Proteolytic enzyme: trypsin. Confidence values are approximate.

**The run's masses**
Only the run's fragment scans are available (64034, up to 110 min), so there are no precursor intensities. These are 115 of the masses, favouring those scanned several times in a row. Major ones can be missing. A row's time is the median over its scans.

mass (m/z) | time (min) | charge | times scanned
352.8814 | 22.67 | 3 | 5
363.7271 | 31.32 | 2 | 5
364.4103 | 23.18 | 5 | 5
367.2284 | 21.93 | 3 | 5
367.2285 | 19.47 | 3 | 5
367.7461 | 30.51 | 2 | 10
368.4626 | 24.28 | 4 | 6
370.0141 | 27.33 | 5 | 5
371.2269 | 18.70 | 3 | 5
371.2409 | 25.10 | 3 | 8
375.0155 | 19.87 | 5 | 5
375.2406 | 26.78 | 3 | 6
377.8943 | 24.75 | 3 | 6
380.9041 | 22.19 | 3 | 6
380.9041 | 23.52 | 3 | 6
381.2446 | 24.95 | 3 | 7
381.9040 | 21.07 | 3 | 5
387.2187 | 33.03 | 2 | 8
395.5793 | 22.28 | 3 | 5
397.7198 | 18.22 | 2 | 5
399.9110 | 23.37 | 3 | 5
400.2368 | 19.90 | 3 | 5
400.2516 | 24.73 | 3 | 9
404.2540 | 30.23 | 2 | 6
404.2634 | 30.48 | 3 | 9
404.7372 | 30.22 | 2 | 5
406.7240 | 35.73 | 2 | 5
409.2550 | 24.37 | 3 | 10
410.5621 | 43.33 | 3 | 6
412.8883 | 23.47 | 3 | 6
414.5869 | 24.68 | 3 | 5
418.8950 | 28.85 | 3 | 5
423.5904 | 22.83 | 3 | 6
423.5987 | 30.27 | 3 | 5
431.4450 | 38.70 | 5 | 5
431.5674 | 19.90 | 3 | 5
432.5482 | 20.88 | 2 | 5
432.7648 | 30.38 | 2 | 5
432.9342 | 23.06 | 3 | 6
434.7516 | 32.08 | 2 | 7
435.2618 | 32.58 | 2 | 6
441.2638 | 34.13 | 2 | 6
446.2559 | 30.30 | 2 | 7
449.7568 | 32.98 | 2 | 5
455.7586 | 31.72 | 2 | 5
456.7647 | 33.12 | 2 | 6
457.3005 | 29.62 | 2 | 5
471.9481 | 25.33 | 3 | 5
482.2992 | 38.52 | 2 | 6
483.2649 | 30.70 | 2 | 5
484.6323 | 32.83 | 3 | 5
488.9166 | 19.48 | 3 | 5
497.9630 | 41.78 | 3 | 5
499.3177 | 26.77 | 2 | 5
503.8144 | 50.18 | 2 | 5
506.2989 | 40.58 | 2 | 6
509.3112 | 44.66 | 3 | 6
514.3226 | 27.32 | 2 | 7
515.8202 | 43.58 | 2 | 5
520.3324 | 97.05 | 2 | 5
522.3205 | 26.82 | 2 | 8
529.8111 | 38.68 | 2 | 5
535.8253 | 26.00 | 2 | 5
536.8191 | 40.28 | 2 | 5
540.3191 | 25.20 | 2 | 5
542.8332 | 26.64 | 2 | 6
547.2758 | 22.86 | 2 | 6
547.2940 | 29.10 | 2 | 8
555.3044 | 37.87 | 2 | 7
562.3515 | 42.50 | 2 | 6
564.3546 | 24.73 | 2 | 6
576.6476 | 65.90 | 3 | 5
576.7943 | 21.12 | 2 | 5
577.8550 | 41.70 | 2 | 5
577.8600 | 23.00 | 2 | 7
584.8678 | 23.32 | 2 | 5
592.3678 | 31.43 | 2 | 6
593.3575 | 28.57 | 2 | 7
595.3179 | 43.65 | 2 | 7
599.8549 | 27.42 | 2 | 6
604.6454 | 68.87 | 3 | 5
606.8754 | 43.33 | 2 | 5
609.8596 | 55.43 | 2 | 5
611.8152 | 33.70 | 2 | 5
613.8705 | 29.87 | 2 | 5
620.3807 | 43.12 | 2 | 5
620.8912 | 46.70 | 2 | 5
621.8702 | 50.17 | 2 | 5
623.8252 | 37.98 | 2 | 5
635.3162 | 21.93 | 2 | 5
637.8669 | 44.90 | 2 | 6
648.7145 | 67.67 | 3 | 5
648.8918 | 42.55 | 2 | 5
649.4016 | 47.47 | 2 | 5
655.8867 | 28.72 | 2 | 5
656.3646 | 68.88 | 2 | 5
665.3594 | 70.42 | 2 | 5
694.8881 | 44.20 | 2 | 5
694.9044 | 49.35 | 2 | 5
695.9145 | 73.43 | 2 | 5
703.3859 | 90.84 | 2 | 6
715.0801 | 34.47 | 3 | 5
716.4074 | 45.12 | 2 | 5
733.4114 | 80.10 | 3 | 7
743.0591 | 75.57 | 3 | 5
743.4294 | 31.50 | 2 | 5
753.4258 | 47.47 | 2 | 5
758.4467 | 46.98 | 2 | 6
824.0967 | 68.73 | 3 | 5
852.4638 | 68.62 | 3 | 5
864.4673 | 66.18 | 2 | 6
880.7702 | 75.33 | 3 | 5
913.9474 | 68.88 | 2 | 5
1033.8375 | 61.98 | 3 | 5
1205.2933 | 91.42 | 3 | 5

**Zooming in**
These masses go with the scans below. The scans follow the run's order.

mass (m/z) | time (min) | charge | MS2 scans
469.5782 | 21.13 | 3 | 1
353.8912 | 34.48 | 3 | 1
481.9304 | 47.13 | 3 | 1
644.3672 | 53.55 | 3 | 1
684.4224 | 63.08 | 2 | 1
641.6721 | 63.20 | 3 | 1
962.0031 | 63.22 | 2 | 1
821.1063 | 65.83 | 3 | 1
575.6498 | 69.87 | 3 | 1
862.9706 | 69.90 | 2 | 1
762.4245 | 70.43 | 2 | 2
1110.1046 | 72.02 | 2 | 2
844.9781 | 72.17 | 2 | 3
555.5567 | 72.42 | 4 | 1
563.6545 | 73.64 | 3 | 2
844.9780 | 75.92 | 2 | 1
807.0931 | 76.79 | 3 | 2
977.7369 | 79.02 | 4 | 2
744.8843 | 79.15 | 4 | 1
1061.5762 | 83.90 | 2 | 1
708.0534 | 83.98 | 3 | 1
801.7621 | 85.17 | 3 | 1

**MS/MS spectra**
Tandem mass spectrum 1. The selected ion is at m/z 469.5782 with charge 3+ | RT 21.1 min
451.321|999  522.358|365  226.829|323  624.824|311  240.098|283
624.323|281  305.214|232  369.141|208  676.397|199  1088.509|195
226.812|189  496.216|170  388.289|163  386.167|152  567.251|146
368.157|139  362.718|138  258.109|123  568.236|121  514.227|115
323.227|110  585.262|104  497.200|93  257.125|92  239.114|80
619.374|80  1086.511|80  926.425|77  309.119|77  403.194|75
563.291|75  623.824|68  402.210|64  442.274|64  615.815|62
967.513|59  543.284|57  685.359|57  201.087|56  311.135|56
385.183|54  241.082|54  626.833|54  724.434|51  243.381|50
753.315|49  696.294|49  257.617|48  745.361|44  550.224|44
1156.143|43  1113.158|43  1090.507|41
Fragment annotation: y1 451.321, y2 522.358, b2 257.125, b3 386.167, b4 514.227, b5 585.262, y3-NH3 619.374, y4-NH3 676.397, b2-H2O 239.114, b2-NH3 240.098, b3-H2O 368.157, b3-NH3 369.141, b4-H2O 496.216, b4-NH3 497.200, b5-H2O 567.251, b5-NH3 568.236, b6-H2O 696.294, b7-H2O 753.315, int. AE 201.087, int. QE 258.109, whole tag 305.214
Leading candidate: QQEQAEGNAK[TMTpro] (prob. 99%)

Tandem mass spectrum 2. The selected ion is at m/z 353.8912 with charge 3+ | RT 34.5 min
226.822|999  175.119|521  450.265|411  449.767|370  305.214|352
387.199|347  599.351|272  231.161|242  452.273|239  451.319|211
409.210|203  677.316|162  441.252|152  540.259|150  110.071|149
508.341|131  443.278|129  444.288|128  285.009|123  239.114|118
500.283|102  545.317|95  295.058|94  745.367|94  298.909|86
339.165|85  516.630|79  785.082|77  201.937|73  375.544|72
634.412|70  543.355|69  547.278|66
Fragment annotation: no assignments
Leading candidate: no reliable match

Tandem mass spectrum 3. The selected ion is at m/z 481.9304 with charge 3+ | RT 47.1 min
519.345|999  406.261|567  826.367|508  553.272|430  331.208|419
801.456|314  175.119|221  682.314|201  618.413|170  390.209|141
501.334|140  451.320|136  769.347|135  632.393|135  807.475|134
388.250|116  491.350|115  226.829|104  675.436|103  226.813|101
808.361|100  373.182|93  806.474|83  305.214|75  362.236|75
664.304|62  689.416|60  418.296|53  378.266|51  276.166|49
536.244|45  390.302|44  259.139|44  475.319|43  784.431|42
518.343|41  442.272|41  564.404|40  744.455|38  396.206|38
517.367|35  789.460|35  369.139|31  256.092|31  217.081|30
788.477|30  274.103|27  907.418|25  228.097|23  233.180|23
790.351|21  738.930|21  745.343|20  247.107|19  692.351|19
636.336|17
Fragment annotation: y1 175.119, y2 276.166, y3 390.209, y4 553.272, y5 682.314, y6 769.347, y7 826.367, b1 406.261, b2 519.345, b3 618.413, b4 675.436, y2-NH3 259.139, y3-NH3 373.182, y4-NH3 536.244, y5-H2O 664.304, y7-H2O 808.361, y8-H2O 907.418, b2-H2O 501.334, b5-H2O 744.455, a1 378.266, a2 491.350, int. SE 217.081, int. GSE-H2O 256.092, int. GSE 274.103, whole tag 305.214
Leading candidate: [TMTpro]-TLVGSEYNTR (prob. 99%)

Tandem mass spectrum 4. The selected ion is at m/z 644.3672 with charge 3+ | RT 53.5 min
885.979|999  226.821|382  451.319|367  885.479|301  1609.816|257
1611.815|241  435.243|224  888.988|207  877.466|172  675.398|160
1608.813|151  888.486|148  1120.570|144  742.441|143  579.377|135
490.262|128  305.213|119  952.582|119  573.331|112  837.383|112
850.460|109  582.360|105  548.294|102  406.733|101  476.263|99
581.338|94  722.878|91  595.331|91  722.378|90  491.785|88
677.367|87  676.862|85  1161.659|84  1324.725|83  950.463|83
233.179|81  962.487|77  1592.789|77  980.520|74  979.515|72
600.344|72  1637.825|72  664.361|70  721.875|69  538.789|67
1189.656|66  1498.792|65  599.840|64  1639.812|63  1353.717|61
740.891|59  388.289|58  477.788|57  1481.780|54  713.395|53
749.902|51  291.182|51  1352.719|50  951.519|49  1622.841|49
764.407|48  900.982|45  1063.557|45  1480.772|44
Fragment annotation: y1 451.319, y2 579.377, y3 742.441, y5 952.582, b5 979.515, b5(2+) 490.262, b6(2+) 538.789, b7 1189.656, b7(2+) 595.331, b8 1352.719, b8(2+) 676.862, b9 1480.772, b9(2+) 740.891, b2-NH3 573.331, b5-NH3 962.487, a5 951.519, a7 1161.659, a8 1324.725, whole tag 305.213, b8(2+)+i 677.367, b5+i 980.520, b8+i 1353.717, b9+i 1481.780
Leading candidate: [TMTpro]-ERPYEPLYQK[TMTpro] (prob. 99%)
Probable second peptide in the scan: [TMTpro]-AGIEHGLLYNQEQR (3+), giving b4 675.398, y6 837.383, y7 950.463, y8 1063.557, y9 1120.570

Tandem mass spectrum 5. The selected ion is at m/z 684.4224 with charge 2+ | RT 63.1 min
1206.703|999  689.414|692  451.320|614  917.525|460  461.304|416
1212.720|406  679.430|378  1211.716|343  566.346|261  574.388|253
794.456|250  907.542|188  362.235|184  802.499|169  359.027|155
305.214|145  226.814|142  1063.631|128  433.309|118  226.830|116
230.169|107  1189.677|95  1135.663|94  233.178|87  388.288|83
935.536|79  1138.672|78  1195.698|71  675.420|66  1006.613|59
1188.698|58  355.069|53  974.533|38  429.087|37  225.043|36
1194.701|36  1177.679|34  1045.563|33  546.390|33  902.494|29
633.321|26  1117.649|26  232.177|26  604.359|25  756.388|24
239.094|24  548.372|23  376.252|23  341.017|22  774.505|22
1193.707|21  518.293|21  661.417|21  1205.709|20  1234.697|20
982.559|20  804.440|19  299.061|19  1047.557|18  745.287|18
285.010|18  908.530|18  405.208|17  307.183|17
Fragment annotation: y1 451.320, y2 566.346, y3 679.430, y4 794.456, y5 907.542, y6 1006.613, b1 362.235, b2 461.304, b3 574.388, b4 689.414, b5 802.499, b6 917.525, y3-H2O 661.417, a2 433.309, a3 546.390, a5 774.505, p-H2O(2+) 675.420, whole tag 305.214
Leading candidate: [TMTpro]-GVIDIDK[TMTpro] (prob. 95%)

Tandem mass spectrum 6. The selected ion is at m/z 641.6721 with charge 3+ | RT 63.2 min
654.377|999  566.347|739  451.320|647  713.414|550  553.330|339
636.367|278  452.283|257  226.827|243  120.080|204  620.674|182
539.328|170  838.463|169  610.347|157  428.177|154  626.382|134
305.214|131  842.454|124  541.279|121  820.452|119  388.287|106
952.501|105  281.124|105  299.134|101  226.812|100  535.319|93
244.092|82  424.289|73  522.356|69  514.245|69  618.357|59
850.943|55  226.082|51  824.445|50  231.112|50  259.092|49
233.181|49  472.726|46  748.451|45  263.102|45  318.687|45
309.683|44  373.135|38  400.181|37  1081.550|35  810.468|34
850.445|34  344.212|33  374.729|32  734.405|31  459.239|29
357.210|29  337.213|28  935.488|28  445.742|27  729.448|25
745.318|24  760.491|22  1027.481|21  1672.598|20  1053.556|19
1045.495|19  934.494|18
Fragment annotation: y1 451.320, y2 566.347, y3 713.414, y3(2+) 357.210, y4 842.454, b1 452.283, b2 553.330, b3 654.377, b5 838.463, b6 952.501, b7 1081.550, y4-H2O 824.445, b2-H2O 535.319, b3-H2O 636.367, b5-H2O 820.452, b6-H2O 934.494, a1 424.289, a3 626.382, a5 810.468, a7 1053.556, int. NE-H2O 226.082, int. NE 244.092, int. EE 259.092, int. FD 263.102, int. PSN-H2O 281.124, int. PSN 299.134, int. NEE 373.135, int. TPSN 400.181, int. PSNE 428.177, Imm-F 120.080, whole tag 305.214
Leading candidate: [TMTpro]-FTTPSNEEFDK[TMTpro] (prob. 99%)

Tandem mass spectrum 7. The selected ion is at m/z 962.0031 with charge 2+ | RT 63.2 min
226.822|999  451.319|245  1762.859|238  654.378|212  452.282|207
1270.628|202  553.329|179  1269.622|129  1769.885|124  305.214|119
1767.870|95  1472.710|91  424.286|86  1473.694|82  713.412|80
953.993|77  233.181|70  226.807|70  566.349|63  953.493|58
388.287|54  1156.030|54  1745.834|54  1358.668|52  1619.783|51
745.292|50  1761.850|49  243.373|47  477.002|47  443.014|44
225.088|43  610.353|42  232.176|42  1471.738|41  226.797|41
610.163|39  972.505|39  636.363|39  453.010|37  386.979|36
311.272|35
The same neutral mass as scan 6, in a different charge state and at about the same time. Recurring here: scan 6's b1, b2, b3, y1, y2 and y3.
Fragment annotation: y1 451.319, y2 566.349, y3 713.412, y8 1269.622, y10 1471.738, b1 452.282, b2 553.329, b3 654.378, b10 1472.710, b3-H2O 636.363, a1 424.286, p-NH3(2+) 953.493, whole tag 305.214, p-NH3(2+)+i 953.993, y8+i 1270.628
Leading candidate: [TMTpro]-FTTPSNEEFDK[TMTpro] (prob. 99%)

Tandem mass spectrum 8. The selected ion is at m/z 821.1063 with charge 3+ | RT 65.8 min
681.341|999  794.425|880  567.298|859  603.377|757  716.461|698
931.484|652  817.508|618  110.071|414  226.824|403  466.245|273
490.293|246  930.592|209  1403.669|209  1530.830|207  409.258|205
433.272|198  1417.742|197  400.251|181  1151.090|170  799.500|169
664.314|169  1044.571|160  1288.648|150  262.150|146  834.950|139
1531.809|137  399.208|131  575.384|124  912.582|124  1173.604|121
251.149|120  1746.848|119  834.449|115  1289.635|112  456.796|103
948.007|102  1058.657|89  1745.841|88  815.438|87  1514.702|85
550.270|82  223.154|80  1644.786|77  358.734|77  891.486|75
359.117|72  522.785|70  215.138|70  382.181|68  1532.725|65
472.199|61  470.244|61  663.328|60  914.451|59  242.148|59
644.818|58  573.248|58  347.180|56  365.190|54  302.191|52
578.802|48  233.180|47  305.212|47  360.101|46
Fragment annotation: y2 262.150, y3 399.208, y4 470.244, y5 567.298, y6 681.341, y7 794.425, y8 931.484, y8(2+) 466.245, y9 1044.571, y9(2+) 522.785, y10 1173.604, y11(2+) 644.818, y12 1403.669, y15 1745.841, b1 433.272, b2 490.293, b3 603.377, b4 716.461, b5 817.508, b6 930.592, b7 1058.657, b10 1417.742, b11 1530.830, b12(2+) 834.449, b14(2+) 948.007, y3-NH3 382.181, y5-NH3 550.270, y6-H2O 663.328, y6-NH3 664.314, y8-NH3 914.451, y13-NH3 1514.702, b5-H2O 799.500, b6-H2O 912.582, a3 575.384, p-NH3(3+) 815.438, int. IT 215.138, int. LH-CO 223.154, int. LQ 242.148, int. LH 251.149, int. QDD 359.117, int. DDE 360.101, int. HIN 365.190, int. LQDD 472.199, Imm-H 110.071, whole tag 305.212, b12(2+)+i 834.950, y15+i 1746.848
Leading candidate: [TMTpro]-QGLITLQDDELHINPAHSR (prob. 99%)

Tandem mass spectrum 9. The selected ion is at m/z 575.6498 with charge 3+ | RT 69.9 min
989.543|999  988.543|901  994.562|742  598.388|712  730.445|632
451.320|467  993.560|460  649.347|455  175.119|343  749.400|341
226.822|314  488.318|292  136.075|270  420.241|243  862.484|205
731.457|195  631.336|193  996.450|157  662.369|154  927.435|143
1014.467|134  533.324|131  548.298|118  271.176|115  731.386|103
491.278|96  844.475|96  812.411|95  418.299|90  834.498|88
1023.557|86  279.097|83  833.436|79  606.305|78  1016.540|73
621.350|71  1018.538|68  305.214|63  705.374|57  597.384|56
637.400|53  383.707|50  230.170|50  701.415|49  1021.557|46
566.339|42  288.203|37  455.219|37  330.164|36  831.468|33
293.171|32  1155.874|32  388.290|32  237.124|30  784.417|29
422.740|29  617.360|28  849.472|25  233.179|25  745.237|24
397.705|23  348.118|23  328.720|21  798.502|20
Fragment annotation: y1 451.320, y2 598.388, y4 798.502, b2 491.278, b3 548.298, b4 649.347, b5 812.411, b6 927.435, b7 1014.467, b4-H2O 631.336, b7-H2O 996.450, a4 621.350, a5 784.417, Imm-Y 136.075, whole tag 305.214
Leading candidate: [TMTpro]-ADGTYDSIFK[TMTpro] (prob. 98%)

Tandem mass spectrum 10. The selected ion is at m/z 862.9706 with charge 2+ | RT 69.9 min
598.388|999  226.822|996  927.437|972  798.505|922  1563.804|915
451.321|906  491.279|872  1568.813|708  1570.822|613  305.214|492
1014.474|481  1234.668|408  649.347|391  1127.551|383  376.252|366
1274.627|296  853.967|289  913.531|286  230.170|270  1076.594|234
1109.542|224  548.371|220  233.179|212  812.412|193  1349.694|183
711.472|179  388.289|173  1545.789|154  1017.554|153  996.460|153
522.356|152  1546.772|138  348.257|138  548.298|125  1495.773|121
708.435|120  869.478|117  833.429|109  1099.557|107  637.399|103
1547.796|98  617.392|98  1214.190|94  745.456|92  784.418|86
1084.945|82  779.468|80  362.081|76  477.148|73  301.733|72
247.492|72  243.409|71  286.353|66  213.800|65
Same neutral mass as scan 9, at another charge and at about the same time. The peaks in common include scan 9's b3, b4, b5, b6, b7, y1, y2 and y4.
Fragment annotation: y1 451.321, y2 598.388, y3 711.472, y4 798.505, y5 913.531, y6 1076.594, y8 1234.668, y9 1349.694, b1 376.252, b2 491.279, b3 548.298, b4 649.347, b5 812.412, b6 927.437, b7 1014.474, b8 1127.551, b9 1274.627, b7-H2O 996.460, b8-H2O 1109.542, a1 348.257, a5 784.418, a8 1099.557, p-H2O(2+) 853.967, whole tag 305.214
Leading candidate: [TMTpro]-ADGTYDSIFK[TMTpro] (prob. 99%)

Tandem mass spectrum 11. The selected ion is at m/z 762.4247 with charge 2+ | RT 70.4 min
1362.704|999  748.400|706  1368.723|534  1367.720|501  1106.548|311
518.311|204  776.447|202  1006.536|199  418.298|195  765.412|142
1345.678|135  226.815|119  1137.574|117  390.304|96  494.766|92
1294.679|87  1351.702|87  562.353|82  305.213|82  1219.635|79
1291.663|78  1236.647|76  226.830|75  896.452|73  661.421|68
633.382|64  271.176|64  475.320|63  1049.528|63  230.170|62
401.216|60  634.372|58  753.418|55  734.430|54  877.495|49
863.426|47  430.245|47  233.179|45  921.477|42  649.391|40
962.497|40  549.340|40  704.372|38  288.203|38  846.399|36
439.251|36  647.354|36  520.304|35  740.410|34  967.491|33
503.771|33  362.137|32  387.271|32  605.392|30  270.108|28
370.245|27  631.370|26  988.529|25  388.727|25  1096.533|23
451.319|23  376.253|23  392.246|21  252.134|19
Fragment annotation: y2 288.203, y3 387.271, y4 518.311, y5 647.354, y6 748.400, y7 863.426, y8 962.497, y9 1049.528, y10 1106.548, b1 418.298, b2 475.320, b3 562.353, b4 661.421, b5 776.447, b6 877.495, b7 1006.536, b8 1137.574, b9 1236.647, y2-NH3 271.176, y3-NH3 370.245, y7-NH3 846.399, b7-H2O 988.529, a1 390.304, p-H2O(2+) 753.418, int. TEM 362.137, whole tag 305.213
Leading candidate: [TMTpro]-LGSVDTEMVIR (prob. 99%)

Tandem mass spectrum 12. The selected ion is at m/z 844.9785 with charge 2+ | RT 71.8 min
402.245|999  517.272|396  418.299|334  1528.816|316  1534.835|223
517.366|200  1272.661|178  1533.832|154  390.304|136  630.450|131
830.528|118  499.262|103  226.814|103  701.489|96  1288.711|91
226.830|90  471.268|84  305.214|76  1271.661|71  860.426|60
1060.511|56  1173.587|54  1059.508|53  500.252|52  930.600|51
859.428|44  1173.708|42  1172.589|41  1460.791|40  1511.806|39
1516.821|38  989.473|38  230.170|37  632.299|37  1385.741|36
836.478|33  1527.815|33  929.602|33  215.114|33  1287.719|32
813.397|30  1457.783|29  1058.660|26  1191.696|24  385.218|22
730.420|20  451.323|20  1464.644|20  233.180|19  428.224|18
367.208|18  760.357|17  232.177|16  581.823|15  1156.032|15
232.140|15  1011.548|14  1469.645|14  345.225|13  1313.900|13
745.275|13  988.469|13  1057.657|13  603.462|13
Fragment annotation: y2 232.140, y3 345.225, y4 402.245, y5 517.272, y6 632.299, y7 760.357, y8 859.428, y9 988.469, y10 1059.508, y11 1172.589, y12 1271.661, b1 418.299, b2 517.366, b3 630.450, b4 701.489, b5 830.528, b6 929.602, b7 1057.657, b9 1287.719, y2-NH3 215.114, y4-NH3 385.218, y5-NH3 500.252, a1 390.304, whole tag 305.214, y10+i 1060.511, y11+i 1173.587
Leading candidate: [TMTpro]-IVLAEVQDN[Deamidated]GIGR (prob. 99%)

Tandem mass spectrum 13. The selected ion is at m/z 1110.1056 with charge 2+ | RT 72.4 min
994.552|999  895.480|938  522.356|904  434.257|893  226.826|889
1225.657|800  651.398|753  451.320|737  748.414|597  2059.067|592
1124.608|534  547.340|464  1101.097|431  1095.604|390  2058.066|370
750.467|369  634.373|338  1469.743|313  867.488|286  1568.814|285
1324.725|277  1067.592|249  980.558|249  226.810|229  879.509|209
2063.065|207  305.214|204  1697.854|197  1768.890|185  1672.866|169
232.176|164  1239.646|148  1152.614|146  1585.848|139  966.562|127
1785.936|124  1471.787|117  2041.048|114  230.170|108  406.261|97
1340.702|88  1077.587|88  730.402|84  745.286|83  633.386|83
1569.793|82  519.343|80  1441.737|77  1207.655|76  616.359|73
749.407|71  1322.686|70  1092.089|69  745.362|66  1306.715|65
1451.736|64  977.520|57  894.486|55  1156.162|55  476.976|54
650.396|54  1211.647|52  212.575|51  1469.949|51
Fragment annotation: y1 451.320, y2 522.356, y3 651.398, y4 750.467, y5 879.509, y6 980.558, y7 1067.592, y8 1124.608, y9 1225.657, y10 1324.725, y11 1471.787, y12 1585.848, y13 1672.866, b1 434.257, b2 547.340, b3 634.373, b4 748.414, b5 895.480, b6 994.552, b7 1095.604, b8 1152.614, b9 1239.646, b10 1340.702, b11 1469.743, b12 1568.814, b13 1697.854, b14 1768.890, y3-H2O 633.386, y9-H2O 1207.655, y10-H2O 1306.715, b3-H2O 616.359, b4-H2O 730.402, b6-NH3 977.520, b7-H2O 1077.587, b10-H2O 1322.686, b11-H2O 1451.736, a1 406.261, a2 519.343, a5 867.488, a6 966.562, a11 1441.737, p-H2O(2+) 1101.097, whole tag 305.214
Leading candidate: [TMTpro]-ELSNFVTGSTEVEAK[TMTpro] (prob. 99%)

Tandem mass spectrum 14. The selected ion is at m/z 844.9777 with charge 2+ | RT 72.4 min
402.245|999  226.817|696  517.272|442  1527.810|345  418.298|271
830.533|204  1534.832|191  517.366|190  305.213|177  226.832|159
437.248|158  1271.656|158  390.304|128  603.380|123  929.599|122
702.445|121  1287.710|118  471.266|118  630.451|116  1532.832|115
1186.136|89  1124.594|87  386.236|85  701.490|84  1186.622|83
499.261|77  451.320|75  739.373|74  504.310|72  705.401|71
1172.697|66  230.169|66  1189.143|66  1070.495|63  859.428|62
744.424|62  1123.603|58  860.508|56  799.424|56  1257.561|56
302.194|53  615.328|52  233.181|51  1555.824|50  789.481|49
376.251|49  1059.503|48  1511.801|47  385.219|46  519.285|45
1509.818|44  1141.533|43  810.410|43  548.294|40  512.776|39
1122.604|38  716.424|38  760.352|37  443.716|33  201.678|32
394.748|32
The same precursor as scan 12. Shared peaks include scan 12's b6, b9, y4, y5, y7, y8, y10 and y12.
Fragment annotation: y4 402.245, y5 517.272, y7 760.352, y8 859.428, y10 1059.503, y12 1271.656, b1 418.298, b2 517.366, b3 630.451, b4 701.490, b5 830.533, b6 929.599, b9 1287.710, y4-NH3 385.219, a1 390.304, whole tag 305.213
Leading candidate: [TMTpro]-IVLAEVQDN[Deamidated]GIGR (prob. 99%)

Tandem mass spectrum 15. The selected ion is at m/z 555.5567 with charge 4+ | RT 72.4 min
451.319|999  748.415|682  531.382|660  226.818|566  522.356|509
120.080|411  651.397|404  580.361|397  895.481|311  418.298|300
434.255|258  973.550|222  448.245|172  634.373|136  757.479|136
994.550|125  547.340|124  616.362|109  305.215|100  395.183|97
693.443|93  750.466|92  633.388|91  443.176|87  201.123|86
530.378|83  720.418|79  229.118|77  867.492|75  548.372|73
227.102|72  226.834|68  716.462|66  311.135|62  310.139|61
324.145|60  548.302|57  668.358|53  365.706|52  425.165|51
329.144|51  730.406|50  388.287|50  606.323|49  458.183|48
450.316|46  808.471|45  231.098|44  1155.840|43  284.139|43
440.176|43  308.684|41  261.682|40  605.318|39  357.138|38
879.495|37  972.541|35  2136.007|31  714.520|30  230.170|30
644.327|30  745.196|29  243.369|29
Same neutral mass as scan 13, in a different charge state and at about the same time. Recurring here: that scan's b3, b4, b5, b6, y1, y2, y3 and y4.
Fragment annotation: y1 451.319, y2 522.356, y2(2+) 261.682, y3 651.397, y4 750.466, b1 434.255, b2 547.340, b3 634.373, b4 748.415, b5 895.481, b6 994.550, y3-H2O 633.388, b3-H2O 616.362, b4-H2O 730.406, a4 720.418, a5 867.492, int. LS 201.123, int. EV 229.118, int. TE 231.098, Imm-F 120.080, whole tag 305.215
Leading candidate: [TMTpro]-ELSNFVTGSTEVEAK[TMTpro] (prob. 99%)
Probable second peptide in the scan: [TMTpro]-ILPETDLEK[TMTpro] (3+), giving b2 531.382, y2 580.361, y3 693.443, b4 757.479, y4 808.471, b6 973.550

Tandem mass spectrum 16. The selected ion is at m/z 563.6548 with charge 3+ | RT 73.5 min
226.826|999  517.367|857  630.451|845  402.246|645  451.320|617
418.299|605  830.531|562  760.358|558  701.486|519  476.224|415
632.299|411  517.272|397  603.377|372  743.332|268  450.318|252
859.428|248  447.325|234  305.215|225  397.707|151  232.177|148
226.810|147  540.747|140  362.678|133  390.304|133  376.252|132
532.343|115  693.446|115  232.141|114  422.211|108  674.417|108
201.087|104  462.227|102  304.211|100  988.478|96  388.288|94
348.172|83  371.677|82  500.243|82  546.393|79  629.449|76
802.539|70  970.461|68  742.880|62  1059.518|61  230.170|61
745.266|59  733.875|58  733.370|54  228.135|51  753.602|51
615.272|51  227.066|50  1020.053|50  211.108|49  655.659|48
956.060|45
Same neutral mass as scan 12, at another charge, but 2 min later. The peaks in common include scan 12's b5, y2, y4, y5, y6, y7, y8 and y9.
Fragment annotation: y2 232.141, y4 402.246, y5 517.272, y6 632.299, y7 760.358, y8 859.428, y9 988.478, b1 418.299, b2 517.367, b3 630.451, b4 701.486, b5 830.531, y5-NH3 500.243, y6-NH3 615.272, y7-NH3 743.332, y7-H2O(2+) 371.677, y9-H2O 970.461, a1 390.304, a5 802.539, int. AE 201.087, int. VQ 228.135, whole tag 305.215
Leading candidate: [TMTpro]-IVLAEVQDN[Deamidated]GIGR (prob. 99%)

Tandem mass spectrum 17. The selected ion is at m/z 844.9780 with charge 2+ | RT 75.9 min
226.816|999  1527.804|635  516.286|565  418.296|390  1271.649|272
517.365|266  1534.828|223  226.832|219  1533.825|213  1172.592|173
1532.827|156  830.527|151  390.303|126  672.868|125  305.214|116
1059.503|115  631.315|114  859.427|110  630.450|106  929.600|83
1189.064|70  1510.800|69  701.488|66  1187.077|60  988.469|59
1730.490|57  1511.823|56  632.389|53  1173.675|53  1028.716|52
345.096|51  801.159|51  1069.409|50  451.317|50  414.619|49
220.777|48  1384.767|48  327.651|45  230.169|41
Same precursor as scan 14, but 4 min later. A modification may sit on another residue here, which would move the fragments between the two sites. Shared peaks include that scan's b2, b3, b4, b5, b6, y8, y10 and y12.
Fragment annotation: y5 516.286, y6 631.315, y8 859.427, y9 988.469, y10 1059.503, y11 1172.592, y12 1271.649, b1 418.296, b2 517.365, b3 630.450, b4 701.488, b5 830.527, b6 929.600, b8 1173.675, a1 390.303, whole tag 305.214
Leading candidate: [TMTpro]-IVLAEVQ[Deamidated]DNGIGR (prob. 99%)

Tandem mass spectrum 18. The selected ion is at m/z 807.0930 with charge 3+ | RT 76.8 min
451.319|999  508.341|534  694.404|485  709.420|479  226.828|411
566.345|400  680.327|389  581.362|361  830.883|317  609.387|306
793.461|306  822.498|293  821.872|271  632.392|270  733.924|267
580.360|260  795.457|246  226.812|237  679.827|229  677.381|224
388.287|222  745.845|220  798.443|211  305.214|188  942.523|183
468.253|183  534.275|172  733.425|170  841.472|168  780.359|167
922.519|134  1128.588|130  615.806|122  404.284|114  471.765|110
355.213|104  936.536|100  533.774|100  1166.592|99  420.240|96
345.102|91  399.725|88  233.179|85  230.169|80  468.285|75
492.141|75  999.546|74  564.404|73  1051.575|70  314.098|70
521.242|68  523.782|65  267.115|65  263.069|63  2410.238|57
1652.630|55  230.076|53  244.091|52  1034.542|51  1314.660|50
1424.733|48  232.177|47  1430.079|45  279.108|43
Fragment annotation: y1 451.319, y2 566.345, y3 694.404, y5 922.519, b2 581.362, b3 709.420, b4 822.498, b5 936.536, b6 1051.575, b7 1166.592, y3-NH3 677.381, b6-NH3 1034.542, int. NDD 345.102, int. NDDM[Oxidation] 492.141, whole tag 305.214
Leading candidate: [TMTpro]-YLQINDDM[Oxidation]IADLQDK[TMTpro] (prob. 99%)

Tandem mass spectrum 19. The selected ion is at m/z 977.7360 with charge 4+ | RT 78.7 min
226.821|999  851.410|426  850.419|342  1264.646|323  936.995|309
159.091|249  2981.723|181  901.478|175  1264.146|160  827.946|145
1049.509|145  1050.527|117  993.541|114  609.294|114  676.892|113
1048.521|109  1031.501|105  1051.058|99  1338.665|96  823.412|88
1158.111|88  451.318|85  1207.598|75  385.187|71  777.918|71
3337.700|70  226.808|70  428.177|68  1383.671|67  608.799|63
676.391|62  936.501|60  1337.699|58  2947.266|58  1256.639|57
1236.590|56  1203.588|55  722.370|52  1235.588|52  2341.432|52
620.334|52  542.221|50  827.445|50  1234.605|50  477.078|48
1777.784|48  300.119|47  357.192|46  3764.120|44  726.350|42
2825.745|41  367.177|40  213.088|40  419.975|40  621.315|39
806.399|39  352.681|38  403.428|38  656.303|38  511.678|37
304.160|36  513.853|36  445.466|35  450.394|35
Fragment annotation: y1 451.318, y9(2+) 676.391, y12(2+) 827.946, y13(2+) 901.478, y14(2+) 936.995, y15(2+) 993.541, y18(2+) 1158.111, y20(2+) 1264.146, y21(2+) 1337.699, b3 620.334, b5 850.419, b7 1048.521, b8 1234.605, b7-NH3 1031.501, int. PDS 300.119, int. PTW-H2O 367.177, int. PTW 385.187, int. PDSQ 428.177, int. PDSQN 542.221, Imm-W 159.091, y20(2+)+i 1264.646
Leading candidate: [TMTpro]-SNNTEPTWFPDSQNLAFTSDQAGRPQ[Deamidated]VYK[TMTpro] (prob. 45%); [TMTpro]-SNNTEPTWFPDSQNLAFTSDQ[Deamidated]AGRPQVYK[TMTpro] (prob. 40%)
The fragments leave the site open.

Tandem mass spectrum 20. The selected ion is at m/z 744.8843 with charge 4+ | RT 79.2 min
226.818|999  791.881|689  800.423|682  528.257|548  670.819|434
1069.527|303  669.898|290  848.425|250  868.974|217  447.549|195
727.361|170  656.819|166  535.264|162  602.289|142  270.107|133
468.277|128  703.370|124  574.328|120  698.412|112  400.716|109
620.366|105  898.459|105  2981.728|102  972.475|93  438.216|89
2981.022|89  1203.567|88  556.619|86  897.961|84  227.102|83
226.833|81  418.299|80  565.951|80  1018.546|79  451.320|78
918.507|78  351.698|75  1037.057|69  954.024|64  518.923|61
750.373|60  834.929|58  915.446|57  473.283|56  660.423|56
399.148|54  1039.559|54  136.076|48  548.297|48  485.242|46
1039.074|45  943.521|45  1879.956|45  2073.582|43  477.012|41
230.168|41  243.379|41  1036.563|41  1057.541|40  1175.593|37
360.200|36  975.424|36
Fragment annotation: y3 360.200, y4 473.283, y5 574.328, y6 703.370, y7 800.423, y7(2+) 400.716, y8 915.446, y9 972.475, y10 1069.527, y10(2+) 535.264, b1 468.277, b3(2+) 351.698, b7 1203.567, b7(2+) 602.289, b8(2+) 670.819, b8(3+) 447.549, b9(2+) 727.361, b9(3+) 485.242, b10(2+) 791.881, b10(3+) 528.257, b11(2+) 848.425, b11(3+) 565.951, b12(2+) 897.961, int. PE 227.102, int. PGD 270.107, int. GDPE 399.148, Imm-Y 136.076, b12(2+)+i 898.459
Leading candidate: [TMTpro]-YPHEGWEHIEIVLPGDPETLNAR (prob. 99%)

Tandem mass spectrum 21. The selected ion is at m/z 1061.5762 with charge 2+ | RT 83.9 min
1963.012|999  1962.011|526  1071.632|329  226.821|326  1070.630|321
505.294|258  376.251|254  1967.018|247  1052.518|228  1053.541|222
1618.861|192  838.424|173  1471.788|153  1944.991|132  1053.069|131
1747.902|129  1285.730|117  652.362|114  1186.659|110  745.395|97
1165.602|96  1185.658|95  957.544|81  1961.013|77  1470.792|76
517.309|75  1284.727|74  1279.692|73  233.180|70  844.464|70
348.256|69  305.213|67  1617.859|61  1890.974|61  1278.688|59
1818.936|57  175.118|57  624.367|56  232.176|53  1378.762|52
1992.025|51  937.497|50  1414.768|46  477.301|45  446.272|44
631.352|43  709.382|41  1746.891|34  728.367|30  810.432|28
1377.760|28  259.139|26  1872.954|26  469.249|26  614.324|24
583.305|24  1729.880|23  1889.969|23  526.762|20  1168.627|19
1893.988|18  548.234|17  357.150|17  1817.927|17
Fragment annotation: y1 175.118, y4 446.272, y5 517.309, y6 631.352, y7 745.395, y8 844.464, y9 957.544, y10 1070.630, y11 1185.658, y12 1284.727, y14 1470.792, y15 1617.859, y16 1746.891, b1 376.251, b2 505.294, b3 652.362, b4 709.382, b5 838.424, b6 937.497, b7 1052.518, b8 1165.602, b9 1278.688, b10 1377.760, y2-NH3 259.139, y6-NH3 614.324, y7-NH3 728.367, y11-NH3 1168.627, y16-NH3 1729.880, a1 348.256, a2 477.301, a3 624.367, a5 810.432, p-NH3(2+) 1053.069, int. NNAG 357.150, whole tag 305.213, y10+i 1071.632, y11+i 1186.659, b9+i 1279.692
Leading candidate: [TMTpro]-AEFGEVDILVNNAGITR (prob. 99%)

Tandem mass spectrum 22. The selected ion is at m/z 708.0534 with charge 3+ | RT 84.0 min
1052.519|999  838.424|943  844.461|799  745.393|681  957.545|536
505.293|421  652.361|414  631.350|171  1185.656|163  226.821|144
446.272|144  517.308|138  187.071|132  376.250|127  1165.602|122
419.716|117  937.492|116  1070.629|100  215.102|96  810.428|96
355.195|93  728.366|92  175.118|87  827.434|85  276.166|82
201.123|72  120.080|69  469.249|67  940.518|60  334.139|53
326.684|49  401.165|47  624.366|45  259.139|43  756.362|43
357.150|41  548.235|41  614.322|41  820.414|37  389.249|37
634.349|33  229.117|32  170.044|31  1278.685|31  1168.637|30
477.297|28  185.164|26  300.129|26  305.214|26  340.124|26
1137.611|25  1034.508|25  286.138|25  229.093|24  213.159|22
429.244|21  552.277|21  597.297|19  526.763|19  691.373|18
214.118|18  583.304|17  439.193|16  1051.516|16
The same neutral mass as scan 21, at another charge and at about the same time. Recurring here: scan 21's y4, y5, y6, y7, y8, y9, y10 and y11.
Fragment annotation: y1 175.118, y2 276.166, y3 389.249, y4 446.272, y5 517.308, y6 631.350, y7 745.393, y8 844.461, y9 957.545, y10 1070.629, y11 1185.656, b1 376.250, b2 505.293, b3 652.361, b5 838.424, b6 937.492, b7 1052.519, b8 1165.602, b9 1278.685, y2-NH3 259.139, y4-NH3 429.244, y6-NH3 614.322, y7-NH3 728.366, y8-NH3 827.434, y9-NH3 940.518, y11-NH3 1168.637, b3-H2O 634.349, b4-H2O 691.373, b5-H2O 820.414, b7-H2O 1034.508, a2 477.297, a3 624.366, a5 810.428, a8 1137.611, int. LV-CO 185.164, int. GE 187.071, int. EV-CO 201.123, int. LV 213.159, int. VN 214.118, int. VD 215.102, int. NN 229.093, int. EV 229.117, int. GEV 286.138, int. NNA 300.129, int. EFG 334.139, int. NNAG 357.150, int. GEVD 401.165, Imm-F 120.080, whole tag 305.214
Leading candidate: [TMTpro]-AEFGEVDILVNNAGITR (prob. 99%)

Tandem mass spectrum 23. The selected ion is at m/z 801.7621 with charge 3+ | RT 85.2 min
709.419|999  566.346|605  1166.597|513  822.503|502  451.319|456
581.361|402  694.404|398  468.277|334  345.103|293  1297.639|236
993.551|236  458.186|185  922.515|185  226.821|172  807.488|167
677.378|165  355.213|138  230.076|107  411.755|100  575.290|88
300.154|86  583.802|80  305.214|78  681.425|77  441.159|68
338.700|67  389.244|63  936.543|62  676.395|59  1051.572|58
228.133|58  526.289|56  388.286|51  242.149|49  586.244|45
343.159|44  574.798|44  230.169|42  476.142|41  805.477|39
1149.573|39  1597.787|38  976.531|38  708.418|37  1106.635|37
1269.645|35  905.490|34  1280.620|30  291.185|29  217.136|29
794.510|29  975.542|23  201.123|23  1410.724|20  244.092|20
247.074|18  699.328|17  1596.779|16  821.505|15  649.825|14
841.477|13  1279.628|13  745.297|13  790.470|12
Relative to scan 18, this peptide measures about 15.99 Da lighter. Shared peaks include that scan's b4, b5, b6, b7, y1, y2, y3 and y5.
Fragment annotation: y1 451.319, y2 566.346, y3 694.404, y4 807.488, y5 922.515, y6 993.551, y7 1106.635, b1 468.277, b2 581.361, b3 709.419, b4 822.503, b5 936.543, b6 1051.572, b7 1166.597, b8 1297.639, b9 1410.724, b11 1596.779, y3-H2O 676.395, y3-NH3 677.378, y3-H2O(2+) 338.700, y5-NH3 905.490, y6-H2O 975.542, y6-NH3 976.531, b4-NH3 805.477, b7-NH3 1149.573, b8-H2O 1279.628, b8-NH3 1280.620, a3 681.425, a4 794.510, a8 1269.645, int. IN 228.133, int. ND 230.076, int. LQ 242.149, int. QD 244.092, int. DM 247.074, int. IAD 300.154, int. IND 343.159, int. NDD 345.103, int. INDD 458.186, int. NDDM 476.142, whole tag 305.214
Leading candidate: [TMTpro]-YLQINDDMIADLQDK[TMTpro] (prob. 99%)

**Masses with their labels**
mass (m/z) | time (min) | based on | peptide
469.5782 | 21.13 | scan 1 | QQEQAEGNAK[TMTpro]
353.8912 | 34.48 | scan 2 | unknown
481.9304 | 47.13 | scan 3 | [TMTpro]-TLVGSEYNTR
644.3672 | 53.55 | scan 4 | [TMTpro]-ERPYEPLYQK[TMTpro]
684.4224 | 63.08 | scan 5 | [TMTpro]-GVIDIDK[TMTpro]
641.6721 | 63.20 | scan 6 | [TMTpro]-FTTPSNEEFDK[TMTpro]
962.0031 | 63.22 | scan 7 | [TMTpro]-FTTPSNEEFDK[TMTpro]
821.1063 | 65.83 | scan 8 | [TMTpro]-QGLITLQDDELHINPAHSR
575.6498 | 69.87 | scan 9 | [TMTpro]-ADGTYDSIFK[TMTpro]
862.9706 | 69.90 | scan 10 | [TMTpro]-ADGTYDSIFK[TMTpro]
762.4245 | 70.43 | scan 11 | [TMTpro]-LGSVDTEMVIR
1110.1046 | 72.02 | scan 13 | [TMTpro]-ELSNFVTGSTEVEAK[TMTpro]
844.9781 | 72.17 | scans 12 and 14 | [TMTpro]-IVLAEVQDN[Deamidated]GIGR
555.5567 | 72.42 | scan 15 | [TMTpro]-ELSNFVTGSTEVEAK[TMTpro]
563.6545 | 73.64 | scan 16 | [TMTpro]-IVLAEVQDN[Deamidated]GIGR
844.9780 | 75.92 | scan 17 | [TMTpro]-IVLAEVQ[Deamidated]DNGIGR
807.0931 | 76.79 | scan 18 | [TMTpro]-YLQINDDM[Oxidation]IADLQDK[TMTpro]
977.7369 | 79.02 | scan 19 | [TMTpro]-SNNTEPTWFPDSQNLAFTSDQAGRPQ[Deamidated]VYK[TMTpro] (site uncertain)
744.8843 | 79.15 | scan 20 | [TMTpro]-YPHEGWEHIEIVLPGDPETLNAR
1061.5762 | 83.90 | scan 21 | [TMTpro]-AEFGEVDILVNNAGITR
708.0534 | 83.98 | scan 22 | [TMTpro]-AEFGEVDILVNNAGITR
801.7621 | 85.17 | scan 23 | [TMTpro]-YLQINDDMIADLQDK[TMTpro]